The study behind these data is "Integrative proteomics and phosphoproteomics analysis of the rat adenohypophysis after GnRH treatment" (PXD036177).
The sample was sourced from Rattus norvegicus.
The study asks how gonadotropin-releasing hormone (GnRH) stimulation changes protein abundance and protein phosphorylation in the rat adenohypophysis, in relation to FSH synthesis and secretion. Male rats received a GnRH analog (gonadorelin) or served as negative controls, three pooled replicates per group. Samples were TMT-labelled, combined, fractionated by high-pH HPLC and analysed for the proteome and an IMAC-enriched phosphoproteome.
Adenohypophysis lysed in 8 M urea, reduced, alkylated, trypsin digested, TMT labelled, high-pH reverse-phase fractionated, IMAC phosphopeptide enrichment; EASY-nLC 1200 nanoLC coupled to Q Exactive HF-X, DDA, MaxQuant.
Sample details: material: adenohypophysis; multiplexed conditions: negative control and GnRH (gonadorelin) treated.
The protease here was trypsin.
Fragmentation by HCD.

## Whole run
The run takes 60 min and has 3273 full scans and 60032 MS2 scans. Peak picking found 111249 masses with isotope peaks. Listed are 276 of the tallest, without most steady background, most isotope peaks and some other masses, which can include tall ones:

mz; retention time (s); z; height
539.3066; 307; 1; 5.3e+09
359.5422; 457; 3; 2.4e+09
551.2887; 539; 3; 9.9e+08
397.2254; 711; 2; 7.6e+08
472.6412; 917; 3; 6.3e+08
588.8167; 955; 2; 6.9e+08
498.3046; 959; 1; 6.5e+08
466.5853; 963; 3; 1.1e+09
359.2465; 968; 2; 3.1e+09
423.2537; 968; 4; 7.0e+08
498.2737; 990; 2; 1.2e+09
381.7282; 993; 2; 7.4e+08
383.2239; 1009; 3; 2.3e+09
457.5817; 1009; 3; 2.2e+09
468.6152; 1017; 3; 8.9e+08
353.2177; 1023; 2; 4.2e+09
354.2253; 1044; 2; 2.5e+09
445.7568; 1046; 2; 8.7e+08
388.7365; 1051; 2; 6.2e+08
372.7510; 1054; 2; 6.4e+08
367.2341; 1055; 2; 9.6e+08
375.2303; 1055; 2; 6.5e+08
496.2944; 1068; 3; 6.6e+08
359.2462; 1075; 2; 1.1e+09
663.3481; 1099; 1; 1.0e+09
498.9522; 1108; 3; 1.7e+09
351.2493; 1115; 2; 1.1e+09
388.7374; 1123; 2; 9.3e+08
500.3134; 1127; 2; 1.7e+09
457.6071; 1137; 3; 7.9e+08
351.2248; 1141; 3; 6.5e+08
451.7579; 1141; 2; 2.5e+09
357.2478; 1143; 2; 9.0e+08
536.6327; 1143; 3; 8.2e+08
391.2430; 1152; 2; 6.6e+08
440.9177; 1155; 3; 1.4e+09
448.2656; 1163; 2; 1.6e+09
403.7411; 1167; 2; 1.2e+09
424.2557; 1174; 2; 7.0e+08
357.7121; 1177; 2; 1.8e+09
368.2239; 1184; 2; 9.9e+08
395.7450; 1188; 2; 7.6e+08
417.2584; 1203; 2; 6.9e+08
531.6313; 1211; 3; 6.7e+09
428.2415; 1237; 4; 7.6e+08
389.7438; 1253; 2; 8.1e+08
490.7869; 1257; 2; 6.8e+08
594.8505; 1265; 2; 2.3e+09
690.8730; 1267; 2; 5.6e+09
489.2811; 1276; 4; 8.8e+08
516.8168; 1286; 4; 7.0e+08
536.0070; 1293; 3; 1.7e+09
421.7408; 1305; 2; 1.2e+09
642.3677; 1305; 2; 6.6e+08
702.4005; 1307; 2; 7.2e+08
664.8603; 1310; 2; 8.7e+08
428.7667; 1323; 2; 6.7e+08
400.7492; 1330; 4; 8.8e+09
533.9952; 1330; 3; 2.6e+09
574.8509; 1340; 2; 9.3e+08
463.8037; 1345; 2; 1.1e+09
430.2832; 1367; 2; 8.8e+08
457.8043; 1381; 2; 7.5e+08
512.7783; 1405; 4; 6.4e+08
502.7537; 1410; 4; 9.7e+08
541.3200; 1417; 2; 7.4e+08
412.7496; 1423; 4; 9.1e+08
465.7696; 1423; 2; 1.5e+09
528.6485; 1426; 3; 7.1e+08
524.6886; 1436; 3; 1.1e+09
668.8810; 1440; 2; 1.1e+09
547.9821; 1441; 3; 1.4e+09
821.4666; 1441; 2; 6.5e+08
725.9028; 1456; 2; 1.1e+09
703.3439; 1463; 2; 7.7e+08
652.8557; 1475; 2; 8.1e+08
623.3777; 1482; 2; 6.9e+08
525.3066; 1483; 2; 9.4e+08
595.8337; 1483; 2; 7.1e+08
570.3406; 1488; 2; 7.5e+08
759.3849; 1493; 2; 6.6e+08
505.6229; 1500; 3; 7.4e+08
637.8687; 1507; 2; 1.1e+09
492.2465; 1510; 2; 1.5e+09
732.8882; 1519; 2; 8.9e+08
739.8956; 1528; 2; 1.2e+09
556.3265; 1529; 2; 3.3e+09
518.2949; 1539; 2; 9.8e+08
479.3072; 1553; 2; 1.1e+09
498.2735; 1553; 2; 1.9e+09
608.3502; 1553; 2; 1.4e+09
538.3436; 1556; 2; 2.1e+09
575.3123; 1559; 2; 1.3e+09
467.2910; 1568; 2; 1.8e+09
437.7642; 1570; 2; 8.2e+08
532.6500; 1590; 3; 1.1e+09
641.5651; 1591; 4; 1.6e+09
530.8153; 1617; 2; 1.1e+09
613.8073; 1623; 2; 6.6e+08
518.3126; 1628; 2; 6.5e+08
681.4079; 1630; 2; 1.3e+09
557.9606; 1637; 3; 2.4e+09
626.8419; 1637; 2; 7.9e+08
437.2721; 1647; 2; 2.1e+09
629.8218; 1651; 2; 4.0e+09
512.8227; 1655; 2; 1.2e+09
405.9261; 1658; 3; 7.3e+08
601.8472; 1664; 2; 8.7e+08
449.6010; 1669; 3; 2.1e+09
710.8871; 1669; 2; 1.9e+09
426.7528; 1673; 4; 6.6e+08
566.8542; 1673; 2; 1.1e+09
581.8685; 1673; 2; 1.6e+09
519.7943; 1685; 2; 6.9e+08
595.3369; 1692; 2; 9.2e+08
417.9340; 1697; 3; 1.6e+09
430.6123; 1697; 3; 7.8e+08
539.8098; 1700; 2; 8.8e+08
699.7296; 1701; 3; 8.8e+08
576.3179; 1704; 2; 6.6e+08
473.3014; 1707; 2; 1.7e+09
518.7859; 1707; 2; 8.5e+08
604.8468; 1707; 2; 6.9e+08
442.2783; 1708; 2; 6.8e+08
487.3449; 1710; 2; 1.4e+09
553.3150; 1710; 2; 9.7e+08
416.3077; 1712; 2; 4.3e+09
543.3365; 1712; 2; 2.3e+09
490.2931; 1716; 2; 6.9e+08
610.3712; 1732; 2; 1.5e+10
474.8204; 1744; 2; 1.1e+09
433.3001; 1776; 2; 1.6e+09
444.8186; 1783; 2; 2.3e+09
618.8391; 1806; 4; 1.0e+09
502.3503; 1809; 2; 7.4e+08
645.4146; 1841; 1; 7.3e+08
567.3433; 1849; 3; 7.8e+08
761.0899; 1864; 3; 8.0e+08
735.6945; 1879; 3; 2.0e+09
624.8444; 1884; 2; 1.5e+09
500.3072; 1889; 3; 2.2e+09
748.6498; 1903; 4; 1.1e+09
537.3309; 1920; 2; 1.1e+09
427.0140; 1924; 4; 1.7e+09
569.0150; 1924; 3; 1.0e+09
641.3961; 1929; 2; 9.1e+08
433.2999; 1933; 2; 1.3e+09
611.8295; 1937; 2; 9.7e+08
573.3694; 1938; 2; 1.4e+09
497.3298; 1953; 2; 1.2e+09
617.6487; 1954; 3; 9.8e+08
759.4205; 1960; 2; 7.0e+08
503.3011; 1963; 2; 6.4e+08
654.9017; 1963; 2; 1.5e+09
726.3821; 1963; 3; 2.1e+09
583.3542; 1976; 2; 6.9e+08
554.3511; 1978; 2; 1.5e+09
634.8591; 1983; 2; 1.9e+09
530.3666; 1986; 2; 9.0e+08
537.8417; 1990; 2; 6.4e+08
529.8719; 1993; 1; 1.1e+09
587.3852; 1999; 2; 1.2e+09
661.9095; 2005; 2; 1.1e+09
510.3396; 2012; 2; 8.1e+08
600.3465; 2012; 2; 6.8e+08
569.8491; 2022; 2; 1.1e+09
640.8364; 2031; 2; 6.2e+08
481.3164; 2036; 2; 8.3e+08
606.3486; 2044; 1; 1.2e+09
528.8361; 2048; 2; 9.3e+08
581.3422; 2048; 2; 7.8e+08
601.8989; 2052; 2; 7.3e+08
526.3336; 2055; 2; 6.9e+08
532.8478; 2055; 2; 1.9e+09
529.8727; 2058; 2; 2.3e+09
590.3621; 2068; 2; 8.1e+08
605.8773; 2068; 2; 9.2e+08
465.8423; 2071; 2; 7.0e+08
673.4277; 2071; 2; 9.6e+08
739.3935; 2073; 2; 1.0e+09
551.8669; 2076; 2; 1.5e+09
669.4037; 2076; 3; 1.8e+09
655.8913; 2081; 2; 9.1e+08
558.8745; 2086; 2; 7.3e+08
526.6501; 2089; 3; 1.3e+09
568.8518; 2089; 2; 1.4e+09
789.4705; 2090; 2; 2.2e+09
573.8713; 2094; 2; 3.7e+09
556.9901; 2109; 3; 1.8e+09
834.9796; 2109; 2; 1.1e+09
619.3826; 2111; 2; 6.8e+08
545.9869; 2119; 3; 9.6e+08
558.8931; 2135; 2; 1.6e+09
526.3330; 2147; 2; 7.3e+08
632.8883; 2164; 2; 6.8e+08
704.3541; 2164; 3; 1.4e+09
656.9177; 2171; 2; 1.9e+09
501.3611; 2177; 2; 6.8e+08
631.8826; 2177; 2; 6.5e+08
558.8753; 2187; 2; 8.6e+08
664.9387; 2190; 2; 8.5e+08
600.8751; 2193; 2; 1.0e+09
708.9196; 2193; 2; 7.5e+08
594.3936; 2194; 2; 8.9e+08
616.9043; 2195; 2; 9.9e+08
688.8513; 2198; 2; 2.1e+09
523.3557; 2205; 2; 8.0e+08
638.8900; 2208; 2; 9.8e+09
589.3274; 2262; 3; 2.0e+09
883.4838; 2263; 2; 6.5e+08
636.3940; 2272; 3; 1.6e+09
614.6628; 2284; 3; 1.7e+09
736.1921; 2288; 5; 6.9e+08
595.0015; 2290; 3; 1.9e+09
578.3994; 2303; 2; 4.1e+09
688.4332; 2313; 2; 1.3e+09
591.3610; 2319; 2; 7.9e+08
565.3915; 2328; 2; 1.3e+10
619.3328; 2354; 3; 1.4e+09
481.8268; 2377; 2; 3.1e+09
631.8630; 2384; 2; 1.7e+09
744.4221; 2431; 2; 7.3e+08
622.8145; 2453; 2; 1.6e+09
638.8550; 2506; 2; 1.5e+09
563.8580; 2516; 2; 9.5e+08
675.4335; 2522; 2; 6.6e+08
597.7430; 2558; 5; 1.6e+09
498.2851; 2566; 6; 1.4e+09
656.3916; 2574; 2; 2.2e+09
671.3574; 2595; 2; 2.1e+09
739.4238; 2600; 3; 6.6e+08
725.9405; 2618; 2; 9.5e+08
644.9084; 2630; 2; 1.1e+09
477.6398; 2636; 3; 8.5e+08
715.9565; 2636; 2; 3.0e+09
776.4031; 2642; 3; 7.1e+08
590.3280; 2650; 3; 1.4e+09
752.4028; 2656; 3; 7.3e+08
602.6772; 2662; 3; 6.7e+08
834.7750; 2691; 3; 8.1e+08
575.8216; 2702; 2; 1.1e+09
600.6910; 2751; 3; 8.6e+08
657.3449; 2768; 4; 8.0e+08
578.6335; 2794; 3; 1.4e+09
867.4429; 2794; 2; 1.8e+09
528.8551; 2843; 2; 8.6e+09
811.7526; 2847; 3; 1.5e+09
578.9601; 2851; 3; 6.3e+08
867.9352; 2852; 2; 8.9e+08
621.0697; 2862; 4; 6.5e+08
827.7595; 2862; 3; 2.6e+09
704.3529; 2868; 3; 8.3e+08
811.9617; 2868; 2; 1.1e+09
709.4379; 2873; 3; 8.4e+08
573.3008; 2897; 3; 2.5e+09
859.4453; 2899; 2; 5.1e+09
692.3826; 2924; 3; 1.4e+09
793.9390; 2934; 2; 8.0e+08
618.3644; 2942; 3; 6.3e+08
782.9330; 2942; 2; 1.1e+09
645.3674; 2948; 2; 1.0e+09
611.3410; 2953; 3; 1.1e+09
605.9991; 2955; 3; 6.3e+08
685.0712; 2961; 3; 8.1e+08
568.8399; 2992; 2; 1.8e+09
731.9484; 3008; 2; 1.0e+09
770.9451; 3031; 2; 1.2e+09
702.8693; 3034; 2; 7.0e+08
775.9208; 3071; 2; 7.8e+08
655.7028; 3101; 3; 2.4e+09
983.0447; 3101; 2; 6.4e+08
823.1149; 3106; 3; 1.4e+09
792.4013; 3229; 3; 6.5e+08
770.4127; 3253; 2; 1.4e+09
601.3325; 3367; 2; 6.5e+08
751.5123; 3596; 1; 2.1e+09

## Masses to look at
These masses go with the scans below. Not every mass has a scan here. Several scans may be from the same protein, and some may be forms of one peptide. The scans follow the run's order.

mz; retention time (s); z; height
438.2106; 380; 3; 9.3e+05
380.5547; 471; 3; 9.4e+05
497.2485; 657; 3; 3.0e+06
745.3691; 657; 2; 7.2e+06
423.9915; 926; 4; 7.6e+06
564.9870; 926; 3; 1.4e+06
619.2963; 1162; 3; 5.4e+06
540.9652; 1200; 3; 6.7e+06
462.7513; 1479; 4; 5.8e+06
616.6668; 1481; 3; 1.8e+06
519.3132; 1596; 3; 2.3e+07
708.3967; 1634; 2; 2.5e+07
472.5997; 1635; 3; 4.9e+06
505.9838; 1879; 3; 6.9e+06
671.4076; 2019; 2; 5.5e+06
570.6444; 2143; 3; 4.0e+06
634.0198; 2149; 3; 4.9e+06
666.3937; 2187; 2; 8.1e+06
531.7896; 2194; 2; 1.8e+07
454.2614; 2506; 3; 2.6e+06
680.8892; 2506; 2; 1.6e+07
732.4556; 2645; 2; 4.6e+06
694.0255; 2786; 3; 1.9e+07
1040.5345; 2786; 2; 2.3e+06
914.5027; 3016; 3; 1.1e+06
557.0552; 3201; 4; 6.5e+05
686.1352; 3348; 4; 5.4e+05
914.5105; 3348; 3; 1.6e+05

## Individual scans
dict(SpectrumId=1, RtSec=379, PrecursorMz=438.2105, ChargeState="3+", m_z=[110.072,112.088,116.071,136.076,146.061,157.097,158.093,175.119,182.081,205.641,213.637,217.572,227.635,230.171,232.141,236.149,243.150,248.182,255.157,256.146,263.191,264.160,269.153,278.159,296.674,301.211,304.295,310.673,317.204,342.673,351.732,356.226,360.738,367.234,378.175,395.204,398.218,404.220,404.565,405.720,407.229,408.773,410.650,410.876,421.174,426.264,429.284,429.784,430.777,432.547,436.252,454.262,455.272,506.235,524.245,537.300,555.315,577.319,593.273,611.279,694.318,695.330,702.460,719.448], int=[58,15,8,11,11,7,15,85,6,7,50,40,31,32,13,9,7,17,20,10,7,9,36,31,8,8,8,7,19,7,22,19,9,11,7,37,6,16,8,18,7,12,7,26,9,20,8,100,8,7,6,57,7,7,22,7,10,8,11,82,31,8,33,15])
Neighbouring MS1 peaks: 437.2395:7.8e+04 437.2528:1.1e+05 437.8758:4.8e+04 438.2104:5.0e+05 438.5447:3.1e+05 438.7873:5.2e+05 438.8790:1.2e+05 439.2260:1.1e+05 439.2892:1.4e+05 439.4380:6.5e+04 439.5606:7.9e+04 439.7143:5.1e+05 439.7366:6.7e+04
Best hit: [TMT6plex]-SHTM[Oxidation]SEYGR
Certainty: 99%
Source protein: Syntaxin-18 (Stx18, Q68FW4)
Explained peaks:
ion	m/z
imm H	110.07
imm R-NH3	112.09
imm Y	136.08
y1-NH3+	158.09
y1+	175.12
b2++	227.64
intact tag	230.17
y2+	232.14
b3-H2O++	269.15
b3++	278.16
b1+	317.20
b4-H2O++	342.67
y3-NH3+	378.18
y3+	395.20
a2+	426.26
b2-H2O+	436.25
b2+	454.26
y4-H2O+	506.24
y4+	524.25
b3-H2O+	537.30
b3+	555.32
y5-H2O+	593.27
y5+	611.28
y6-CH4SO+	694.32

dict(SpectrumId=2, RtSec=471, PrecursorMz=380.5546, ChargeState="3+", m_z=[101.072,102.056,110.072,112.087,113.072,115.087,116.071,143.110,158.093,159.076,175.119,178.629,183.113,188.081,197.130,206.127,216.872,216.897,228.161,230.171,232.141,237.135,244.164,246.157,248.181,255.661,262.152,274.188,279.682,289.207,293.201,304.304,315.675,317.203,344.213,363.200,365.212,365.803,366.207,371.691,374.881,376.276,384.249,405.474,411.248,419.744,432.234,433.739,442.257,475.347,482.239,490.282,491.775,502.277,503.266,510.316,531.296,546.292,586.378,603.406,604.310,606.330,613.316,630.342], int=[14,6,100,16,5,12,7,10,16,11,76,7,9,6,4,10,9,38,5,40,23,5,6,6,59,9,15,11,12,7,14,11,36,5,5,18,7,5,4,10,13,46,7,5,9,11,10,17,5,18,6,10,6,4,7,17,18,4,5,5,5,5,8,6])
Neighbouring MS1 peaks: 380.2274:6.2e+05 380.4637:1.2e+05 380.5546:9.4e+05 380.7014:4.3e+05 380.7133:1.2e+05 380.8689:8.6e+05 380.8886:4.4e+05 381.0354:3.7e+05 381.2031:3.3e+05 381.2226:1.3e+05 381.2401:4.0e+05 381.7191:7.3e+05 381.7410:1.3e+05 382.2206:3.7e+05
Best hit: [TMT6plex]-REDVHVR
Certainty: 95%
Source protein: Zinc finger CCCH type containing 13 (Zc3h13, E9PSN4)
Explained peaks:
ion	m/z
imm E	102.06
imm H	110.07
imm R-NH3	112.09
y1-NH3+	158.09
y1+	175.12
y3++	206.13
intact tag	230.17
y4++	255.66
y2+	274.19
b3++	315.68
b4++	365.21
p-NH3+++	374.88
y3+	411.25
b5++	433.74
y4+	510.32
b3-NH3+	613.32
b3+	630.34

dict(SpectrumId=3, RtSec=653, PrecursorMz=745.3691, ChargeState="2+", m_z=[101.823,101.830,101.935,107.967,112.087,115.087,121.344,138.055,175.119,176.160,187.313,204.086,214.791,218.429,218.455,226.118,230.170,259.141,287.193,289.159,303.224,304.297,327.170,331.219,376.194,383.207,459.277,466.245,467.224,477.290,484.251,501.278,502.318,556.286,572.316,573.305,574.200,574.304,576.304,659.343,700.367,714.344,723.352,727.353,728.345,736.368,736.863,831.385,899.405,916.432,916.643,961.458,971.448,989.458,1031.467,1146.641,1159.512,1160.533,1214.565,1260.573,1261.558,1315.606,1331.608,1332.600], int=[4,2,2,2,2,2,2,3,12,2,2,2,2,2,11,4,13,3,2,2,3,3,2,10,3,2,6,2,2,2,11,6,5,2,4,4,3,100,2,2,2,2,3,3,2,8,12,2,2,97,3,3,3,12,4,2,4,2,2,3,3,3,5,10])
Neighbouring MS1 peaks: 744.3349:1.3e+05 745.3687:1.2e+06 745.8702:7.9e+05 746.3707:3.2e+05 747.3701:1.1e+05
Best hit: [TMT6plex]-TQDPC[Carbamidomethyl]SAPQTR
Certainty: 99%
Source protein: Utrophin (Utrn, G3V7L1)
Explained peaks:
ion	m/z
imm R-NH3	112.09
y1+	175.12
int(PQ)	226.12
intact tag	230.17
y2-NH3+	259.14
a1+	303.22
int(PQT)	327.17
b1+	331.22
b2+	459.28
y4-NH3+	484.25
y4+	501.28
y5+	572.32
b3+	574.30
y6+	659.34
p-H2O++	736.37
b5+	831.39
y8-NH3+	899.41
y8+	916.43
a7+	961.46
b7-H2O+	971.45
b7+	989.46
y9+	1031.47
y10+	1159.51
b9+	1214.57
b10+	1315.61

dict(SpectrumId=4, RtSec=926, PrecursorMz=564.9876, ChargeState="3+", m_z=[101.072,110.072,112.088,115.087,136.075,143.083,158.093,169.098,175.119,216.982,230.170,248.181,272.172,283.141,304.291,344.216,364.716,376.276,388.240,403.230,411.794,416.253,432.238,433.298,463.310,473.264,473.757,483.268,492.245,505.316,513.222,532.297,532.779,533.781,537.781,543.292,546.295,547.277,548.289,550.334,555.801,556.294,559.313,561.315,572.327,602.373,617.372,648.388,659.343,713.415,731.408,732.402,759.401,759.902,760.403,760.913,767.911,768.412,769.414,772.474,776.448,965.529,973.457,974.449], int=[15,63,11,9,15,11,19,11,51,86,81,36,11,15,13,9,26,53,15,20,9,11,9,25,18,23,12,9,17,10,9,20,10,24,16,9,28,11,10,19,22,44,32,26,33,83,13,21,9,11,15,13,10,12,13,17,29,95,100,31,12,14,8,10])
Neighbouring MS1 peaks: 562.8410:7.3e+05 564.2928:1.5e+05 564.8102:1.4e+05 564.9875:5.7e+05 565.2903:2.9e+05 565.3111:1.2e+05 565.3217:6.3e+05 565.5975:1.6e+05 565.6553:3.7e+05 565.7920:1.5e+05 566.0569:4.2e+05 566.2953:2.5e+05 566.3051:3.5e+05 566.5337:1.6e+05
Best hit: [TMT6plex]-NLDRPHEPEK[TMT6plex]
Certainty: 99%
Source protein: Actin-binding protein WASF1 (Wasf1, Q5BJU7)
Explained peaks:
ion	m/z
imm H	110.07
imm R-NH3	112.09
intact tag	230.17
b1+	344.22
b4++	364.72
y1+	376.28
b6-NH3++	473.26
y6++	483.27
y2+	505.32
b7-NH3++	537.78
b7++	546.30
p-NH3+++	559.31
y7++	561.32
b3+	572.33
y3+	602.37
b9++	659.34
y4-H2O+	713.42
y4+	731.41
y6+	965.53

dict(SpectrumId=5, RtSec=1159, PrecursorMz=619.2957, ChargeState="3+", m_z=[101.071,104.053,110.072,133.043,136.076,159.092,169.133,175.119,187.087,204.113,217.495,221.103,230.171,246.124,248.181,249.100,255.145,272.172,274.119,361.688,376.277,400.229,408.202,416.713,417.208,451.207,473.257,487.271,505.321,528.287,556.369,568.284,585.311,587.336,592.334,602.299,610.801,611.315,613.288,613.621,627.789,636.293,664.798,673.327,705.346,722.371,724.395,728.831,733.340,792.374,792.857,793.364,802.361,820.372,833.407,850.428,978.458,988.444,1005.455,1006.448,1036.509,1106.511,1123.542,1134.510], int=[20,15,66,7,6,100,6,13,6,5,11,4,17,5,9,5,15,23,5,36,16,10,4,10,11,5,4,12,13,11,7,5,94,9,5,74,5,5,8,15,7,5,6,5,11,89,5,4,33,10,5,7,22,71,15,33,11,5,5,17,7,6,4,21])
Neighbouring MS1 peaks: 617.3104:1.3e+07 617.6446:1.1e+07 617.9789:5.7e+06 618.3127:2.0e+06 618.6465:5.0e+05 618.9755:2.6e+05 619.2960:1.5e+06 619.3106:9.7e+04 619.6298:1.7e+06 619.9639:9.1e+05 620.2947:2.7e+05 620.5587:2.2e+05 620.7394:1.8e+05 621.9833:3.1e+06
Best hit: [TMT6plex]-GAEDMSWQHGQQPR
Certainty: 99%
Source protein: Optineurin (Optn, Q8R5M4)
Explained peaks:
ion	m/z
imm Q	101.07
imm M	104.05
imm H	110.07
imm W	159.09
y1+	175.12
intact tag	230.17
int(SW-CO)	246.12
y2-NH3+	255.15
y2+	272.17
int(SW)	274.12
y6++	361.69
y3+	400.23
y7-NH3++	417.21
int(QHGQ)	451.21
b3+	487.27
y4+	528.29
y5-NH3+	568.28
y5+	585.31
b4+	602.30
p-H2O+++	613.29
p-NH3+++	613.62
y10++	627.79
b9++	636.29
b10++	664.80
y6-NH3+	705.35
y6+	722.37
b11++	728.83
b5+	733.34
a6+	792.37
b12++	792.86
b12++ isotope	793.36
b6-H2O+	802.36
b6+	820.37
y7-NH3+	833.41
y7+	850.43
a7+	978.46
b7-H2O+	988.44
b7+	1006.45
y8+	1036.51
y9-NH3+	1106.51
y9+	1123.54
b8+	1134.51

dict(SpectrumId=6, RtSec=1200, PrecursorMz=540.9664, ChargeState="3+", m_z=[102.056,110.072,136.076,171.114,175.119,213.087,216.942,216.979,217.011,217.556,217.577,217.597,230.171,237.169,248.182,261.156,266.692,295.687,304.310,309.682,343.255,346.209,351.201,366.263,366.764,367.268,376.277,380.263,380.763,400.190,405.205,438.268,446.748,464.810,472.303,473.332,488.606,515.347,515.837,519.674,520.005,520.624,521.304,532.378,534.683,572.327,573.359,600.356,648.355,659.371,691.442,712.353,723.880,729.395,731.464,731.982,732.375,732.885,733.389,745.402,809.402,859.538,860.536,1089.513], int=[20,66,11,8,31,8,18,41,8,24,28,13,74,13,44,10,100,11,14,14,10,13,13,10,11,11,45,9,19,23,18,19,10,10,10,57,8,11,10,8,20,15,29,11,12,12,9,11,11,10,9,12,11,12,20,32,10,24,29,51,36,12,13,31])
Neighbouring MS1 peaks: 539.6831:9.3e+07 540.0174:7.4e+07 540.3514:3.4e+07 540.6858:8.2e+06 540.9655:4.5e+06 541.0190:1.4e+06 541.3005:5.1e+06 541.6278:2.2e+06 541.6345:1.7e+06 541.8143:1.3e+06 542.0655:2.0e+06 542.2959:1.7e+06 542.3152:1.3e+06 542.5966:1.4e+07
Best hit: [TMT6plex]-LEQENMDK[TMT6plex]R
Certainty: 98%
Source protein: Zinc finger CCCH type containing 13 (Zc3h13, E9PSN4)
Explained peaks:
ion	m/z
imm E	102.06
y1+	175.12
intact tag	230.17
y2++	266.69
b1+	343.26
y5++	446.75
b2+	472.30
y2-NH3+	515.35
y2+	532.38
b3+	600.36
b4+	729.40
b7+	1089.51

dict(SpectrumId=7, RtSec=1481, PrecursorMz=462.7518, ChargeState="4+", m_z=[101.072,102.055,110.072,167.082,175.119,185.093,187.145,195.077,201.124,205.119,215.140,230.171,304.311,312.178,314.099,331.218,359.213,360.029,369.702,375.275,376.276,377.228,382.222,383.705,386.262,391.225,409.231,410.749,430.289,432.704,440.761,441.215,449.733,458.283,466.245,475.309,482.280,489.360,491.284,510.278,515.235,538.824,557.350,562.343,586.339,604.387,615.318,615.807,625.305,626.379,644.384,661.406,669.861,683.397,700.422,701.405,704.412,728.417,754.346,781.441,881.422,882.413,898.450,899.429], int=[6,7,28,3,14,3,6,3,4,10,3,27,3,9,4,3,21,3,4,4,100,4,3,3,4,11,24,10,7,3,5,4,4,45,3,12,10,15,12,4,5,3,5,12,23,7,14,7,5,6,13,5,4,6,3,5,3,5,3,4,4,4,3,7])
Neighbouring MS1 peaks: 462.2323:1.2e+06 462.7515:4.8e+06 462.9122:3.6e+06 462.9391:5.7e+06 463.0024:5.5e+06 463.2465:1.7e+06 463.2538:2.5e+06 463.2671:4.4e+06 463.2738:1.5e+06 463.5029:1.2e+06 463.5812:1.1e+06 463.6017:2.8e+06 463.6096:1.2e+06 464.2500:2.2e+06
Best hit: [TMT6plex]-VEVSHVTLEDTPHR
Certainty: 99%
Source protein: Zinc finger CCCH type containing 13 (Zc3h13, E9PSN4)
Explained peaks:
ion	m/z
imm E	102.06
imm H	110.07
y1+	175.12
y3++	205.12
intact tag	230.17
y2+	312.18
b5-H2O++	382.22
b5++	391.23
y3+	409.23
a2+	430.29
b6++	440.76
b2+	458.28
b7-H2O++	482.28
b7++	491.28
y4+	510.28
b8-H2O++	538.82
b3+	557.35
y5+	625.31
b4-H2O+	626.38
b4+	644.38
b10++	669.86
y6+	754.35
b5+	781.44

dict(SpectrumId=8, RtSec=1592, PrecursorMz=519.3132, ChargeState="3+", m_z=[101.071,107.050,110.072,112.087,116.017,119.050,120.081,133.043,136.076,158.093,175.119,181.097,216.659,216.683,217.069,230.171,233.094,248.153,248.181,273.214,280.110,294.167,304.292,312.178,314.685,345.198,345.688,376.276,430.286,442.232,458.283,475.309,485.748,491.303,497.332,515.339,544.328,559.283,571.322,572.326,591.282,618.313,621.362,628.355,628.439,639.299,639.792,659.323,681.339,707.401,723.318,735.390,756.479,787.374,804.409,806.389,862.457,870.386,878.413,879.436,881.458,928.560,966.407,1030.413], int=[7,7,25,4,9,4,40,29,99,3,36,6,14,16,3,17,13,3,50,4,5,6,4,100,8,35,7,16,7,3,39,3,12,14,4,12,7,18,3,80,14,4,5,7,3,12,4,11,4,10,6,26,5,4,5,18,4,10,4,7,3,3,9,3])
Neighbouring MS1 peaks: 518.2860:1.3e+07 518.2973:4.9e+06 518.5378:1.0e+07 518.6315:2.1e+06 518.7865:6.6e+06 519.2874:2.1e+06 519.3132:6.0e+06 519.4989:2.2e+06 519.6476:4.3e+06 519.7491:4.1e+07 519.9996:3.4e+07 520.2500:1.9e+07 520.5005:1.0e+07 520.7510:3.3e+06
Best hit: [TMT6plex]-LATLQATHDK[TMT6plex]
Certainty: 90%
Source protein: Optineurin (Optn, Q8R5M4)
Explained peaks:
ion	m/z
imm Q	101.07
imm H	110.07
intact tag	230.17
y3++	314.69
y1+	376.28
y2+	491.30
b3-H2O+	497.33
b3+	515.34
y3+	628.36
b5+	756.48
b7+	928.56

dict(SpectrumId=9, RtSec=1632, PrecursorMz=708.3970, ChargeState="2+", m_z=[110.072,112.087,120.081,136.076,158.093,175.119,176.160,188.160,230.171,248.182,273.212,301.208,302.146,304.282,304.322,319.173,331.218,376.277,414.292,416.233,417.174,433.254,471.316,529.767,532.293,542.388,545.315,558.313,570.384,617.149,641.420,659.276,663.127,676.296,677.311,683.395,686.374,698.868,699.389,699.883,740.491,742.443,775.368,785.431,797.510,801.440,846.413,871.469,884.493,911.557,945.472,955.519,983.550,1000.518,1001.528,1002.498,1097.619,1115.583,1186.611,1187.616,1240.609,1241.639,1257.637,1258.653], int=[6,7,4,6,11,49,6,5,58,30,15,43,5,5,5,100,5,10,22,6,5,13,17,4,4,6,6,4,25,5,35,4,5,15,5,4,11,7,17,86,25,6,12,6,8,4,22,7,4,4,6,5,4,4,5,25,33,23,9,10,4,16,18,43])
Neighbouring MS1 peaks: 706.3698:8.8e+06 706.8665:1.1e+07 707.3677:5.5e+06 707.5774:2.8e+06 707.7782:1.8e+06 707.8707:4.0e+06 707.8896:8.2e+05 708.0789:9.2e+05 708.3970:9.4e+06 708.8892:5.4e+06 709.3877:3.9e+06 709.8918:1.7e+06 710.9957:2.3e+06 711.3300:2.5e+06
Best hit: [TMT6plex]-ALGVAVGGGADGSR
Certainty: 99%
Source protein: Syntaxin-18 (Stx18, Q68FW4)
Explained peaks:
ion	m/z
imm R-NH3	112.09
y1-NH3+	158.09
y1+	175.12
intact tag	230.17
a1+	273.21
b1+	301.21
y3-NH3+	302.15
y3+	319.17
b2+	414.29
y4-NH3+	417.17
b3+	471.32
a4+	542.39
b4+	570.38
b5+	641.42
y8-NH3+	659.28
y8+	676.30
p-H2O++	699.39
p-NH3++	699.88
b6+	740.49
y9+	775.37
b7+	797.51
y10+	846.41
b9+	911.56
y11+	945.47
y12+	1002.50
b11+	1097.62
y13+	1115.58

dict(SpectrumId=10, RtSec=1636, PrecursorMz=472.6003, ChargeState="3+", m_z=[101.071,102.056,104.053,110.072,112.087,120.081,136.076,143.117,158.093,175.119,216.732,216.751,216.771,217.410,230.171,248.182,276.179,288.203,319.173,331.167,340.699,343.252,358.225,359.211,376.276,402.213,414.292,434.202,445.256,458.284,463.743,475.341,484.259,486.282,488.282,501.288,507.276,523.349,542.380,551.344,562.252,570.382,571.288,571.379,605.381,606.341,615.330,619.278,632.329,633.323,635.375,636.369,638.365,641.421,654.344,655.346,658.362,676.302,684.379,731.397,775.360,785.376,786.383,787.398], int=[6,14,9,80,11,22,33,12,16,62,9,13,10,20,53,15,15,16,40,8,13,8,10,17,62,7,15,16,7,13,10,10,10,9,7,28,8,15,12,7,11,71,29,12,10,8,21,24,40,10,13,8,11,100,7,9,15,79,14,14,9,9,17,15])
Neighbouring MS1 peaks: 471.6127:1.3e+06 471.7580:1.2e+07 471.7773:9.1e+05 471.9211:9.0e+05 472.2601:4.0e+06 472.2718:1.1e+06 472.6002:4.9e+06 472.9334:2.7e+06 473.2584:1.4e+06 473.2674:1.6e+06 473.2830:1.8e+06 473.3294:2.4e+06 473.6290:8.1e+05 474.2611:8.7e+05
The same neutral mass as scan 9, in a different charge state and at about the same time. Shared peaks include that scan's b2+, b4+, b5+, y1+, y3+ and y8+.
Best hit: [TMT6plex]-ALGVAVGGGADGSR
Certainty: 99%
Source protein: Syntaxin-18 (Stx18, Q68FW4)
Explained peaks:
ion	m/z
imm R-NH3	112.09
y1-NH3+	158.09
y1+	175.12
intact tag	230.17
y3+	319.17
b2+	414.29
y4+	434.20
b4+	570.38
y7+	619.28
b5+	641.42
y8+	676.30

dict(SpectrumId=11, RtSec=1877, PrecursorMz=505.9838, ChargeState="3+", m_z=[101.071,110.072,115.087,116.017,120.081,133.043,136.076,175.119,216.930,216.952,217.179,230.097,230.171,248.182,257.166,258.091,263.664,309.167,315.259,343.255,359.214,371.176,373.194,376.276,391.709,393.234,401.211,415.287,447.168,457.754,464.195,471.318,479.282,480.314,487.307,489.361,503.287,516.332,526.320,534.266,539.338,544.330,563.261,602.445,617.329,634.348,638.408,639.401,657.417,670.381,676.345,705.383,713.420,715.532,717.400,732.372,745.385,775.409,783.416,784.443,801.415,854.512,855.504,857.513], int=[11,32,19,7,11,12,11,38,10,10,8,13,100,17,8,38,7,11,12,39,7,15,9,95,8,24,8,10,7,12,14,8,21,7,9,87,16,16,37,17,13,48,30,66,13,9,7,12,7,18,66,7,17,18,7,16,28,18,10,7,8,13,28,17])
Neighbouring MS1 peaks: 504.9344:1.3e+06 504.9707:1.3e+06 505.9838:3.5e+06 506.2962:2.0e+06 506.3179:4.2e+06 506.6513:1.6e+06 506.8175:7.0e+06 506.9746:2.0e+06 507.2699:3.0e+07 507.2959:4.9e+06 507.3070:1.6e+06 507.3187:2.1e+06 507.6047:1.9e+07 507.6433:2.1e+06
Best hit: [TMT6plex]-LC[Carbamidomethyl]SPNLLIK[TMT6plex]
Certainty: 99%
Source protein: RCG25620 (rCG_25620, A6I247)
Explained peaks:
ion	m/z
imm C(cam)	133.04
intact tag	230.17
a1+	315.26
b1+	343.26
y1+	376.28
y5++	415.29
y2+	489.36
b2+	503.29
y3+	602.45
y4+	715.53
b5+	801.42

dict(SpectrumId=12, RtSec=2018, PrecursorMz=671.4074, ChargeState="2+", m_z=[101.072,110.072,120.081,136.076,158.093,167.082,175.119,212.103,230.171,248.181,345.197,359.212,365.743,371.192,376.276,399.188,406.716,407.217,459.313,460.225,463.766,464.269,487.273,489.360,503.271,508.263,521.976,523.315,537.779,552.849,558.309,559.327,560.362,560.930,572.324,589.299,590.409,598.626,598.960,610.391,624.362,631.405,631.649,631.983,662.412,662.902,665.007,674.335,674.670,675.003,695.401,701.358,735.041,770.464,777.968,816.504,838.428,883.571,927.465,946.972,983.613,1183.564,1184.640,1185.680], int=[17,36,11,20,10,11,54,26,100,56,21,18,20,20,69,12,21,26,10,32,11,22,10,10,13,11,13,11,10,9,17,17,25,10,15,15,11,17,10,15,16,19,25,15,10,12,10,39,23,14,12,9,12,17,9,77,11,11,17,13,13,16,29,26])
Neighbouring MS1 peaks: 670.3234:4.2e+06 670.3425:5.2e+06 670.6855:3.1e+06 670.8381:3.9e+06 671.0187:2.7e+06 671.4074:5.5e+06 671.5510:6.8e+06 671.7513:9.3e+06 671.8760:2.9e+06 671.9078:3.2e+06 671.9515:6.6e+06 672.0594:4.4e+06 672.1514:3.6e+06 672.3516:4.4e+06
Best hit: [TMT6plex]-EQAIVLVNAR
Certainty: 90%
Source protein: Utrophin (Utrn, G3V7L1)
Explained peaks:
ion	m/z
imm Q	101.07
y1-NH3+	158.09
y1+	175.12
intact tag	230.17
b1+	359.21
b2+	487.27
b3+	558.31
b5+	770.46

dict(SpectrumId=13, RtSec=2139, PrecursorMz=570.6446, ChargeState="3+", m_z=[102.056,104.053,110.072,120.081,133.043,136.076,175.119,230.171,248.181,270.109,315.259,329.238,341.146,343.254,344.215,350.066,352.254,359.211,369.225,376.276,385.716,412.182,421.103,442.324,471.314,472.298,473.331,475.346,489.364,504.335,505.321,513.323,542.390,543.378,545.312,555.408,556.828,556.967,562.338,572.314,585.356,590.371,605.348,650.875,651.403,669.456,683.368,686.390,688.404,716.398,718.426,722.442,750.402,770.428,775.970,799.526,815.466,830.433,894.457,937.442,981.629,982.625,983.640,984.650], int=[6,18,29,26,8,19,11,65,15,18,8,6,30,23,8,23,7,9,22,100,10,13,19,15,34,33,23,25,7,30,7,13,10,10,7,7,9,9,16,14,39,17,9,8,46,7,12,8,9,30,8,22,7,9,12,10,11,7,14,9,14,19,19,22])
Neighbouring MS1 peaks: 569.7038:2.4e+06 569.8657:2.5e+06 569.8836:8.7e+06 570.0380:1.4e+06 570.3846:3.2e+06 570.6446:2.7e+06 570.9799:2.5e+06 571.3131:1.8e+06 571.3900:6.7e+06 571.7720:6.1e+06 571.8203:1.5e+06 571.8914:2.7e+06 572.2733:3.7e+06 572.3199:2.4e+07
Best hit: [TMT6plex]-IQNMVGSC[Carbamidomethyl]DVK[TMT6plex] isolated at M+1
Certainty: 99%
Source protein: TATA box binding protein (Tbp, A0A8I6A9T0)
Explained peaks:
ion	m/z
imm M	104.05
imm C(cam)	133.04
intact tag	230.17
a1+	315.26
b1+	343.25
y1+	376.28
b2+	471.31
y2+	475.35
b3+	585.36
y3+	590.37
a4+	688.40
b4+	716.40
y4+	750.40
b5+	815.47
y6+	894.46

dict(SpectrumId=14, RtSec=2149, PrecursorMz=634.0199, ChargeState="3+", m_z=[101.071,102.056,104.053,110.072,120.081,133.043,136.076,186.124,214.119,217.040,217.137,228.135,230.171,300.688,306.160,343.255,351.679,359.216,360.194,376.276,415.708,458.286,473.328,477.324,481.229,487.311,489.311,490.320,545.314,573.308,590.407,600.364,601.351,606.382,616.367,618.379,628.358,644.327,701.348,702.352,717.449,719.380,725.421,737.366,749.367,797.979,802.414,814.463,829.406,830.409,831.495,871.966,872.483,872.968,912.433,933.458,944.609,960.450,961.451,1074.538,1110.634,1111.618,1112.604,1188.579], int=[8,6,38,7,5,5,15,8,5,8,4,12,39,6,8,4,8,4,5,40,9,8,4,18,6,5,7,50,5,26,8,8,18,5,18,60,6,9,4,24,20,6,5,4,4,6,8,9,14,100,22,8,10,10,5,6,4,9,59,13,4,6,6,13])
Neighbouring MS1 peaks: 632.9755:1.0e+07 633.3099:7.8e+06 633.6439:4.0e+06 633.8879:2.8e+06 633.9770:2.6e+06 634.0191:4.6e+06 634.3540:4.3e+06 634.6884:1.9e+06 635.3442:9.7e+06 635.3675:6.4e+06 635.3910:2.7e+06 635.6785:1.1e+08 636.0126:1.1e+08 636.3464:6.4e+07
Best hit: [TMT6plex]-DQEFYVPYRPK[TMT6plex]
Certainty: 65%
Source protein: ATP-dependent RNA helicase DDX54 (Ddx54, D3ZHY6), if the peptide is right
Explained peaks:
ion	m/z
imm Q	101.07
imm E	102.06
imm F	120.08
imm Y	136.08
intact tag	230.17
y1+	376.28
y2+	473.33
b4+	749.37
b5+	912.43

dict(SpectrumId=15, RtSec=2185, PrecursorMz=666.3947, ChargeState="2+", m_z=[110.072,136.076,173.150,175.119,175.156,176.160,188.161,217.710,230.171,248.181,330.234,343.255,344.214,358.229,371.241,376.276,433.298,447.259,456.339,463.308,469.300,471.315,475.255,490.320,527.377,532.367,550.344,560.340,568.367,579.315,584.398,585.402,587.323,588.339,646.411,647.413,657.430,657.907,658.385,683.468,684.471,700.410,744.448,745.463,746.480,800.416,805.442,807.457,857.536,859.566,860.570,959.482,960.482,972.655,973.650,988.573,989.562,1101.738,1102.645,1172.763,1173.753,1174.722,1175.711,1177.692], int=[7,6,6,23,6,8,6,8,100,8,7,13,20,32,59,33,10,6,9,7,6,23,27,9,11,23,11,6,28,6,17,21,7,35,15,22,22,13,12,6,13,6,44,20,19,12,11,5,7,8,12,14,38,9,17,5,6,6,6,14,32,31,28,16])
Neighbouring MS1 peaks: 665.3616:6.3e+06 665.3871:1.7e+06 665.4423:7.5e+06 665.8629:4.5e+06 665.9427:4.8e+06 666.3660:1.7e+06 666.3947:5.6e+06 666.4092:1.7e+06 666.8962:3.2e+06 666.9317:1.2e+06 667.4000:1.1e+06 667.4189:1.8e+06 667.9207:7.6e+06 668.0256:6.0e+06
Best hit: [TMT6plex]-NMLPDVGK[TMT6plex]
Certainty: 99%
Source protein: Utrophin (Utrn, G3V7L1)
Explained peaks:
ion	m/z
intact tag	230.17
b1+	344.21
y1+	376.28
y2+	433.30
a2+	447.26
b2+	475.26
y3+	532.37
a3+	560.34
b3+	588.34
y5+	744.45
b5+	800.42
y6+	857.54
y7+	988.57

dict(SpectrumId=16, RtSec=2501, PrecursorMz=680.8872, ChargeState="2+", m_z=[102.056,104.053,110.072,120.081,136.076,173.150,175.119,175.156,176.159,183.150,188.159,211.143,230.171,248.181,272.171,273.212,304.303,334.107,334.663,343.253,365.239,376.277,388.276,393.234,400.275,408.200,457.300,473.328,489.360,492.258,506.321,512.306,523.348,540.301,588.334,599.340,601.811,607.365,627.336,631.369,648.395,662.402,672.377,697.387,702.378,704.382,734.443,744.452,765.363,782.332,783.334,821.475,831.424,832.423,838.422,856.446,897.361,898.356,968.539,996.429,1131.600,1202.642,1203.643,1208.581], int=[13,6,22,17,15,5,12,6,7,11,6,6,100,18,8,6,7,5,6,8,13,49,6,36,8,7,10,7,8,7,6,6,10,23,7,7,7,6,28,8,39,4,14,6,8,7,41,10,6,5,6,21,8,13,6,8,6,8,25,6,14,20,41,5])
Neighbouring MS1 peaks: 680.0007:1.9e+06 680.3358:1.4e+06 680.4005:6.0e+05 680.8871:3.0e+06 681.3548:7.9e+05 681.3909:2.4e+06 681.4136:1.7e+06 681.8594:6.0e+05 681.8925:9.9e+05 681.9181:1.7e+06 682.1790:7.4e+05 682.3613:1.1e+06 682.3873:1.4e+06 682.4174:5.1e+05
Best hit: [TMT6plex]-YFSPNFK[TMT6plex]
Certainty: 98%
Source protein: Phosphatidylinositol 3,4,5-trisphosphate 3-phosphatase and dual-specificity protein phosphatase PTEN (Pten, O54857)
Explained peaks:
ion	m/z
imm F	120.08
imm Y	136.08
intact tag	230.17
a1+	365.24
y1+	376.28
b1+	393.23
y2-NH3+	506.32
a2+	512.31
y2+	523.35
b2+	540.30
a3+	599.34
b3+	627.34
p-NH3++	672.38
y4+	734.44
y5+	821.48
b5+	838.42
y6+	968.54
Likely co-fragmented peptide: [TMT6plex]-GIGMNEPLVDC[Carbamidomethyl]EGYPR (3+, m/z 679.33): y1+ 175.12, y2+ 272.17, b2+ 400.28, b3+ 457.30, y4+ 492.26, b5+ 702.38, b6+ 831.42

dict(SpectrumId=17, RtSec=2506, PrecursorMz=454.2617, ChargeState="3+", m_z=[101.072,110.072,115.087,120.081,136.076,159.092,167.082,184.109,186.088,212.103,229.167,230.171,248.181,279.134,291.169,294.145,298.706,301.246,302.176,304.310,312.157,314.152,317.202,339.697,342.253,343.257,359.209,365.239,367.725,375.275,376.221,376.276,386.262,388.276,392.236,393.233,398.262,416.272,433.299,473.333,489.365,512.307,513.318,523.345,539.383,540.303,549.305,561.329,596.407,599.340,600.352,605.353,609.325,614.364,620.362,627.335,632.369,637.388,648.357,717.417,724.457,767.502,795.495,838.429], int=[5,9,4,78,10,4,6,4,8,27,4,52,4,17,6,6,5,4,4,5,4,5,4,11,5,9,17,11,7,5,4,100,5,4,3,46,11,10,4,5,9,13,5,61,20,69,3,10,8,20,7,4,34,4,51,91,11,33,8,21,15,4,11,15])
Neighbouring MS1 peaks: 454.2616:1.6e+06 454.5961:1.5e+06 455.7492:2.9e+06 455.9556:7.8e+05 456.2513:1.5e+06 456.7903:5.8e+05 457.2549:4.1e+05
Same neutral mass as scan 16, at another charge and at about the same time. The peaks in common include that scan's b1+, b2+, b3+, b5+, y1+ and y2+.
Best hit: [TMT6plex]-YFSPNFK[TMT6plex]
Certainty: 99%
Source protein: Phosphatidylinositol 3,4,5-trisphosphate 3-phosphatase and dual-specificity protein phosphatase PTEN (Pten, O54857)
Explained peaks:
ion	m/z
imm F	120.08
imm Y	136.08
int(PN-CO)	184.11
int(PN)	212.10
intact tag	230.17
y4-NH3++	359.21
a1+	365.24
y4++	367.73
y1+	376.28
b1+	393.23
a2+	512.31
y2+	523.35
b2+	540.30
a3+	599.34
b3-H2O+	609.33
y3-NH3+	620.36
b3+	627.34
y3+	637.39
y4-NH3+	717.42
b5+	838.43

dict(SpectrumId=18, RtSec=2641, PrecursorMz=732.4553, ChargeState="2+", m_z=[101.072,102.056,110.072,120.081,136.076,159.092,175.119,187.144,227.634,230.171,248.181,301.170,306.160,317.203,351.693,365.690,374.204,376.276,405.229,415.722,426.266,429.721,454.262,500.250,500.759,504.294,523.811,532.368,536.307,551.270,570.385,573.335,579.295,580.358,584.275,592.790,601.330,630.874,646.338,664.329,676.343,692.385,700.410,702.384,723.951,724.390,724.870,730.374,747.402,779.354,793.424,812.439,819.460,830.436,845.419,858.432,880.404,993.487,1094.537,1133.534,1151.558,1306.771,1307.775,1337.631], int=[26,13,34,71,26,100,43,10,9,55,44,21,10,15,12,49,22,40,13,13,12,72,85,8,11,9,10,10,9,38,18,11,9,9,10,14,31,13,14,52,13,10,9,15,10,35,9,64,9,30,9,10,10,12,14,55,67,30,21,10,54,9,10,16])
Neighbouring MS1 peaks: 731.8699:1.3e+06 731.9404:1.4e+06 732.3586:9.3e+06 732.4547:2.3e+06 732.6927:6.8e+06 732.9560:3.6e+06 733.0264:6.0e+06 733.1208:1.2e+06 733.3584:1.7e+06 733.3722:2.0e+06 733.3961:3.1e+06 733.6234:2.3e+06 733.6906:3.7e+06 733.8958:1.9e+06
Best hit: [TMT6plex]-TNNFIIGVK[TMT6plex]
Certainty: 90%
Source protein: Glutathione hydrolase 7 (Ggt7, Q99MZ4)
Explained peaks:
ion	m/z
imm F	120.08
intact tag	230.17
y1+	376.28
y3+	532.37
p-NH3++	723.95
b5+	819.46
Likely co-fragmented peptide: [TMT6plex]-SHFEQWGTLTDC[Carbamidomethyl]VVMR (3+, m/z 732.36): y1+ 175.12, y2+ 306.16, y3+ 405.23, b2+ 454.26, y4+ 504.29, b3+ 601.33, y5+ 664.33, b4+ 730.37, y6+ 779.35, b5+ 858.43, y7+ 880.40, y8+ 993.49, y9+ 1094.54, y10+ 1151.56, y11+ 1337.63

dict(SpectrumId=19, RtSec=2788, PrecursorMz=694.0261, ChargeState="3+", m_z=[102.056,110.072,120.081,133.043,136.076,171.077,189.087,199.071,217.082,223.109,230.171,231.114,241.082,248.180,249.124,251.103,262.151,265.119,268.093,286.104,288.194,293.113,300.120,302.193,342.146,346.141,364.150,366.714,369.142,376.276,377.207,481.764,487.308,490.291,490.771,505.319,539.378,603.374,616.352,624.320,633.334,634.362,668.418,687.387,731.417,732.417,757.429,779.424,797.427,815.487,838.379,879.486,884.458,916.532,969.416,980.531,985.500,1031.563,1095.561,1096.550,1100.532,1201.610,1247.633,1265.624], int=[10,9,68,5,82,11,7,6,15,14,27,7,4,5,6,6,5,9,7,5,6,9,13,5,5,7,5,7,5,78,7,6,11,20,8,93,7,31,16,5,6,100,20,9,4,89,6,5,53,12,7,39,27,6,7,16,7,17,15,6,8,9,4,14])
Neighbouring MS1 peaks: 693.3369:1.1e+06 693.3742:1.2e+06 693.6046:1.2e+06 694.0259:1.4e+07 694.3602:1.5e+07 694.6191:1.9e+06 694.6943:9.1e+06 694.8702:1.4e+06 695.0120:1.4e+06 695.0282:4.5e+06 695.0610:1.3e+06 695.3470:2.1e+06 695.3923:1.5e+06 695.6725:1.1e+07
Best hit: [TMT6plex]-M[Oxidation]LLEFTDTSYEEK[TMT6plex]
Certainty: 99%
Source protein: Glutathione S-transferase Mu 5 (Gstm5, Q9Z1B2)
Explained peaks:
ion	m/z
imm E	102.06
imm F	120.08
imm Y	136.08
int(TS-H2O)	171.08
int(TS)	189.09
int(TD-H2O)	199.07
int(TD)	217.08
int(SY-CO)	223.11
intact tag	230.17
int(FT-H2O)	231.11
int(FT)	249.12
int(SY)	251.10
int(YE-CO)	265.12
int(YE)	293.11
int(FTD-H2O)	346.14
int(FTD)	364.15
y1+	376.28
b1+	377.21
y2-H2O+	487.31
b2+	490.29
y2+	505.32
b3-CH4SO+	539.38
b3+	603.37
y3-H2O+	616.35
y3+	634.36
b4-CH4SO+	668.42
b4+	732.42
y4+	797.43
b5-CH4SO+	815.49
b5+	879.49
y5+	884.46
b6-CH4SO+	916.53
b6+	980.53
y6+	985.50
b7-CH4SO+	1031.56
b7+	1095.56
y7+	1100.53
b9-H2O+	1265.62

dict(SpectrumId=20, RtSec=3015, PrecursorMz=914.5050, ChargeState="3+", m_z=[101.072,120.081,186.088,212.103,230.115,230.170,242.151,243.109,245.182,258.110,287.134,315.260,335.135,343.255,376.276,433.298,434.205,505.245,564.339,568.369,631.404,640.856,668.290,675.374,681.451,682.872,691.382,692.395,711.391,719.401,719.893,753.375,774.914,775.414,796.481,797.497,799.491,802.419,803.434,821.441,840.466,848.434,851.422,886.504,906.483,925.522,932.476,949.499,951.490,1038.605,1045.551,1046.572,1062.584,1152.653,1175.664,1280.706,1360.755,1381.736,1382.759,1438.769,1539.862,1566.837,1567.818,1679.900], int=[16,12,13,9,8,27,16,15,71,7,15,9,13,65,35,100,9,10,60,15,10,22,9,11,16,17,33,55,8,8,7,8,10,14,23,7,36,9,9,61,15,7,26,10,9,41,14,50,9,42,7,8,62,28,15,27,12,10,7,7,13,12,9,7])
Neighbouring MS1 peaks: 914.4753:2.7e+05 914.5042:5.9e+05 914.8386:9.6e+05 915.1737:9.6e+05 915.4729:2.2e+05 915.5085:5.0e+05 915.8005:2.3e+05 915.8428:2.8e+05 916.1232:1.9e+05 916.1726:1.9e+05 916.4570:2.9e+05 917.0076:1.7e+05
Best hit: [TMT6plex]-IPQLDELNQTGQILQEQMGK[TMT6plex]
Certainty: 99%
Source protein: Utrophin (Utrn, G3V7L1)
Explained peaks:
ion	m/z
imm Q	101.07
int(GQ)	186.09
int(QT-H2O)	212.10
int(QT)	230.12
intact tag	230.17
int(QL)	242.15
int(NQ)	243.11
int(QE)	258.11
int(QTG)	287.13
a1+	315.26
b1+	343.26
y1+	376.28
y2+	433.30
y3+	564.34
b3+	568.37
y4-NH3+	675.37
b4+	681.45
y4+	692.40
b5+	796.48
y5-H2O+	803.43
y5+	821.44
b6+	925.52
y6-NH3+	932.48
y6+	949.50
b7+	1038.61
y7-NH3+	1045.55
y7+	1062.58
b8+	1152.65
y8+	1175.66
b9+	1280.71
y10+	1360.76
b11+	1438.77
b12+	1566.84

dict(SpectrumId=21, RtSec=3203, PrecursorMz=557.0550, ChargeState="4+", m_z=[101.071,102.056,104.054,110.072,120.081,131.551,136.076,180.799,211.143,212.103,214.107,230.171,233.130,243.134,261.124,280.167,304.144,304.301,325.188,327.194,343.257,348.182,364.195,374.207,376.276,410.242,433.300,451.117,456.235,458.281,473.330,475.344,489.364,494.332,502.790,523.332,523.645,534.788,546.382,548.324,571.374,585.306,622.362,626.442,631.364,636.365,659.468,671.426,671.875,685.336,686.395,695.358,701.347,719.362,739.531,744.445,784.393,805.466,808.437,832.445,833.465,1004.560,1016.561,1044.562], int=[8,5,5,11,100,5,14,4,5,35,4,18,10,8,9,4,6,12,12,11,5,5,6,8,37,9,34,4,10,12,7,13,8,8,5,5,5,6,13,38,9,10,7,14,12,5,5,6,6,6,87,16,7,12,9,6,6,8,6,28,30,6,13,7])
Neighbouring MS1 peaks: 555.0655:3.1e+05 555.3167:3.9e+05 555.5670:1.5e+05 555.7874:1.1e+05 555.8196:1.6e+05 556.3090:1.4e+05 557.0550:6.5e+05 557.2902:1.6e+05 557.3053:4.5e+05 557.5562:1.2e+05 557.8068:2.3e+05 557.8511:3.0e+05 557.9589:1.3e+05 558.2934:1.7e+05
Best hit: [TMT6plex]-LDLDFPNLPYLM[Oxidation]DGK[TMT6plex]
Certainty: 99%
Source protein: Glutathione S-transferase Mu 5 (Gstm5, Q9Z1B2)
Explained peaks:
ion	m/z
imm M	104.05
imm F	120.08
imm Y	136.08
int(PN)	212.10
intact tag	230.17
int(PY-CO)	233.13
int(PY)	261.12
int(PNL)	325.19
b1+	343.26
y4++	348.18
int(LPY)	374.21
y1+	376.28
y2+	433.30
b2+	458.28
y7-CH4SO++	502.79
y7++	534.79
y3+	548.32
b3+	571.37
int(PNLPY)	585.31
y4-CH4SO+	631.36
b4+	686.40
y4+	695.36
y5-CH4SO+	744.45
a5+	805.47
y5+	808.44
b5+	833.47
y7-CH4SO+	1004.56
a7+	1016.56
b7+	1044.56

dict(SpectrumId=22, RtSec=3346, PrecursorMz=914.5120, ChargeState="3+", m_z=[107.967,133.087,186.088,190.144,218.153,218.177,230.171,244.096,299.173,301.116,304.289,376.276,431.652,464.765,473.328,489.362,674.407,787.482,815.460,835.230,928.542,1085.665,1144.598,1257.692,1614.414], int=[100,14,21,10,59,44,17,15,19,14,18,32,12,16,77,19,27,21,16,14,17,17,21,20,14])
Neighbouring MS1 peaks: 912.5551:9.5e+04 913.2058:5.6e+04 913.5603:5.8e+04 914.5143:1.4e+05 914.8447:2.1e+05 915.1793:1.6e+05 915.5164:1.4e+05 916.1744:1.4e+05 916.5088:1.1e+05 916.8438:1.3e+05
Best hit: [TMT6plex]-QTLDQLSEIGQDVGQLLSNPK[TMT6plex]
Certainty: 90%
Source protein: Utrophin (Utrn, G3V7L1)
Explained peaks:
ion	m/z
intact tag	230.17
int(IGQ)	299.17
int(GQD)	301.12
y1+	376.28
y2+	473.33
y4+	674.41
y5+	787.48
b5+	815.46
b6+	928.54
y8+	1085.67
b8+	1144.60
b9+	1257.69

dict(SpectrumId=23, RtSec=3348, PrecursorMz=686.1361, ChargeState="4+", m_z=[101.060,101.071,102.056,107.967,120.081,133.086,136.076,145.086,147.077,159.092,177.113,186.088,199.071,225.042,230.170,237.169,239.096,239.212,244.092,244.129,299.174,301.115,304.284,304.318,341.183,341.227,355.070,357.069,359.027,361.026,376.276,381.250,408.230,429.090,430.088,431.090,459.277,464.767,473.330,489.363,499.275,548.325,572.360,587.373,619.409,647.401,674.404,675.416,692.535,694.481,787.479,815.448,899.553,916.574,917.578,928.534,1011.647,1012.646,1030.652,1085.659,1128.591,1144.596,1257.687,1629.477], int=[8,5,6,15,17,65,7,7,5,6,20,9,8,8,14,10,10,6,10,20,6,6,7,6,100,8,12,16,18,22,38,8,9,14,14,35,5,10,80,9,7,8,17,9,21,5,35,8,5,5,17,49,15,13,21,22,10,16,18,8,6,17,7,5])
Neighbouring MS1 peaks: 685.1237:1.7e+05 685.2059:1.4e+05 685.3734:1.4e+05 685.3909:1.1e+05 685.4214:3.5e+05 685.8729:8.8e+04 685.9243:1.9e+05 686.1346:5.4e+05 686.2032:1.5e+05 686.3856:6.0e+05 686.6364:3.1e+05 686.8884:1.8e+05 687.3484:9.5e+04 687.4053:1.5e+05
The same neutral mass as scan 22, in a different charge state and at about the same time. Recurring here: that scan's b6+, b8+, b9+, y1+, y2+, y4+, y5+ and y8+.
Best hit: [TMT6plex]-QTLDQLSEIGQDVGQLLSNPK[TMT6plex]
Certainty: 99%
Source protein: Utrophin (Utrn, G3V7L1)
Explained peaks:
ion	m/z
imm Q	101.07
imm E	102.06
intact tag	230.17
y2++	237.17
int(IGQ)	299.17
int(GQD)	301.12
y1+	376.28
b2+	459.28
y2+	473.33
b3+	572.36
y3+	587.37
y4+	674.40
y5+	787.48
b5+	815.45
b6+	928.53
y8+	1085.66
b8+	1144.60
b9+	1257.69

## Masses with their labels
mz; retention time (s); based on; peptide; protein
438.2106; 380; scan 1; [TMT6plex]-SHTM[Oxidation]SEYGR; Stx18
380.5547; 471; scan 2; [TMT6plex]-REDVHVR; Zc3h13
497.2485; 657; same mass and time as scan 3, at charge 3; [TMT6plex]-TQDPC[Carbamidomethyl]SAPQTR; Utrn
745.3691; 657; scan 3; [TMT6plex]-TQDPC[Carbamidomethyl]SAPQTR; Utrn
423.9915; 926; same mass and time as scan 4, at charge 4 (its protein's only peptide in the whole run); [TMT6plex]-NLDRPHEPEK[TMT6plex]; Wasf1 (rests on one peptide)
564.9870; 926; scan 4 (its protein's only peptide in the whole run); [TMT6plex]-NLDRPHEPEK[TMT6plex]; Wasf1 (rests on one peptide)
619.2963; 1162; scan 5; [TMT6plex]-GAEDMSWQHGQQPR; Optn
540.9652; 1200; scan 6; [TMT6plex]-LEQENMDK[TMT6plex]R; Zc3h13
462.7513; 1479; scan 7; [TMT6plex]-VEVSHVTLEDTPHR; Zc3h13
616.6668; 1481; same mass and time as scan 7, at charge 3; [TMT6plex]-VEVSHVTLEDTPHR; Zc3h13
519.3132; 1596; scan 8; [TMT6plex]-LATLQATHDK[TMT6plex]; Optn
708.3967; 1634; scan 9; [TMT6plex]-ALGVAVGGGADGSR; Stx18
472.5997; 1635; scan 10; [TMT6plex]-ALGVAVGGGADGSR; Stx18
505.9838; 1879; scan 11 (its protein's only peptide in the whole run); [TMT6plex]-LC[Carbamidomethyl]SPNLLIK[TMT6plex]; RCG25620 (A6I247) (rests on one peptide)
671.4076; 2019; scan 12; [TMT6plex]-EQAIVLVNAR; Utrn
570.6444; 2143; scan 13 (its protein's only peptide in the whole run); [TMT6plex]-IQNMVGSC[Carbamidomethyl]DVK[TMT6plex] isolated at M+1; Tbp (rests on one peptide)
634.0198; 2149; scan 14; [TMT6plex]-DQEFYVPYRPK[TMT6plex] (uncertain); Ddx54, if the peptide is right
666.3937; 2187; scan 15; [TMT6plex]-NMLPDVGK[TMT6plex]; Utrn
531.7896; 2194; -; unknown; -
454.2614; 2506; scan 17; [TMT6plex]-YFSPNFK[TMT6plex]; Pten
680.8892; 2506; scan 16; [TMT6plex]-YFSPNFK[TMT6plex]; Pten
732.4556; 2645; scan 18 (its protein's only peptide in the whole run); [TMT6plex]-TNNFIIGVK[TMT6plex]; Ggt7 (rests on one peptide)
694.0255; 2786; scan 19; [TMT6plex]-M[Oxidation]LLEFTDTSYEEK[TMT6plex]; Gstm5
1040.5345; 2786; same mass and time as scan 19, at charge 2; [TMT6plex]-M[Oxidation]LLEFTDTSYEEK[TMT6plex]; Gstm5
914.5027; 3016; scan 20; [TMT6plex]-IPQLDELNQTGQILQEQMGK[TMT6plex]; Utrn
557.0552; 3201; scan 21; [TMT6plex]-LDLDFPNLPYLM[Oxidation]DGK[TMT6plex]; Gstm5
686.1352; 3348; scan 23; [TMT6plex]-QTLDQLSEIGQDVGQLLSNPK[TMT6plex]; Utrn
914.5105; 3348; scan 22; [TMT6plex]-QTLDQLSEIGQDVGQLLSNPK[TMT6plex]; Utrn

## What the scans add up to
- Scans 1, 9 and 10: 2 peptides of Syntaxin-18 (Stx18, Q68FW4). These scans cover residues 22-35 and 79-87 of its 334 residues.
- Scans 2, 6 and 7: 3 peptides of Zinc finger CCCH type containing 13 (Zc3h13, E9PSN4). These scans cover residues 180-188, 874-880 and 1231-1244 of its 1728 residues.
- Scans 3, 12, 15, 20, 22 and 23: 5 peptides of Utrophin (Utrn, G3V7L1). These scans cover residues 585-605, 742-761, 977-984, 1709-1718 and 2176-2186 of its 3419 residues.
- Scans 5 and 8: 2 peptides of Optineurin (Optn, Q8R5M4). These scans cover residues 390-399 and 543-556 of its 585 residues.
- Scans 19 and 21: 2 peptides of Glutathione S-transferase Mu 5 (Gstm5, Q9Z1B2). These scans cover residues 23-35 and 57-71 of its 225 residues.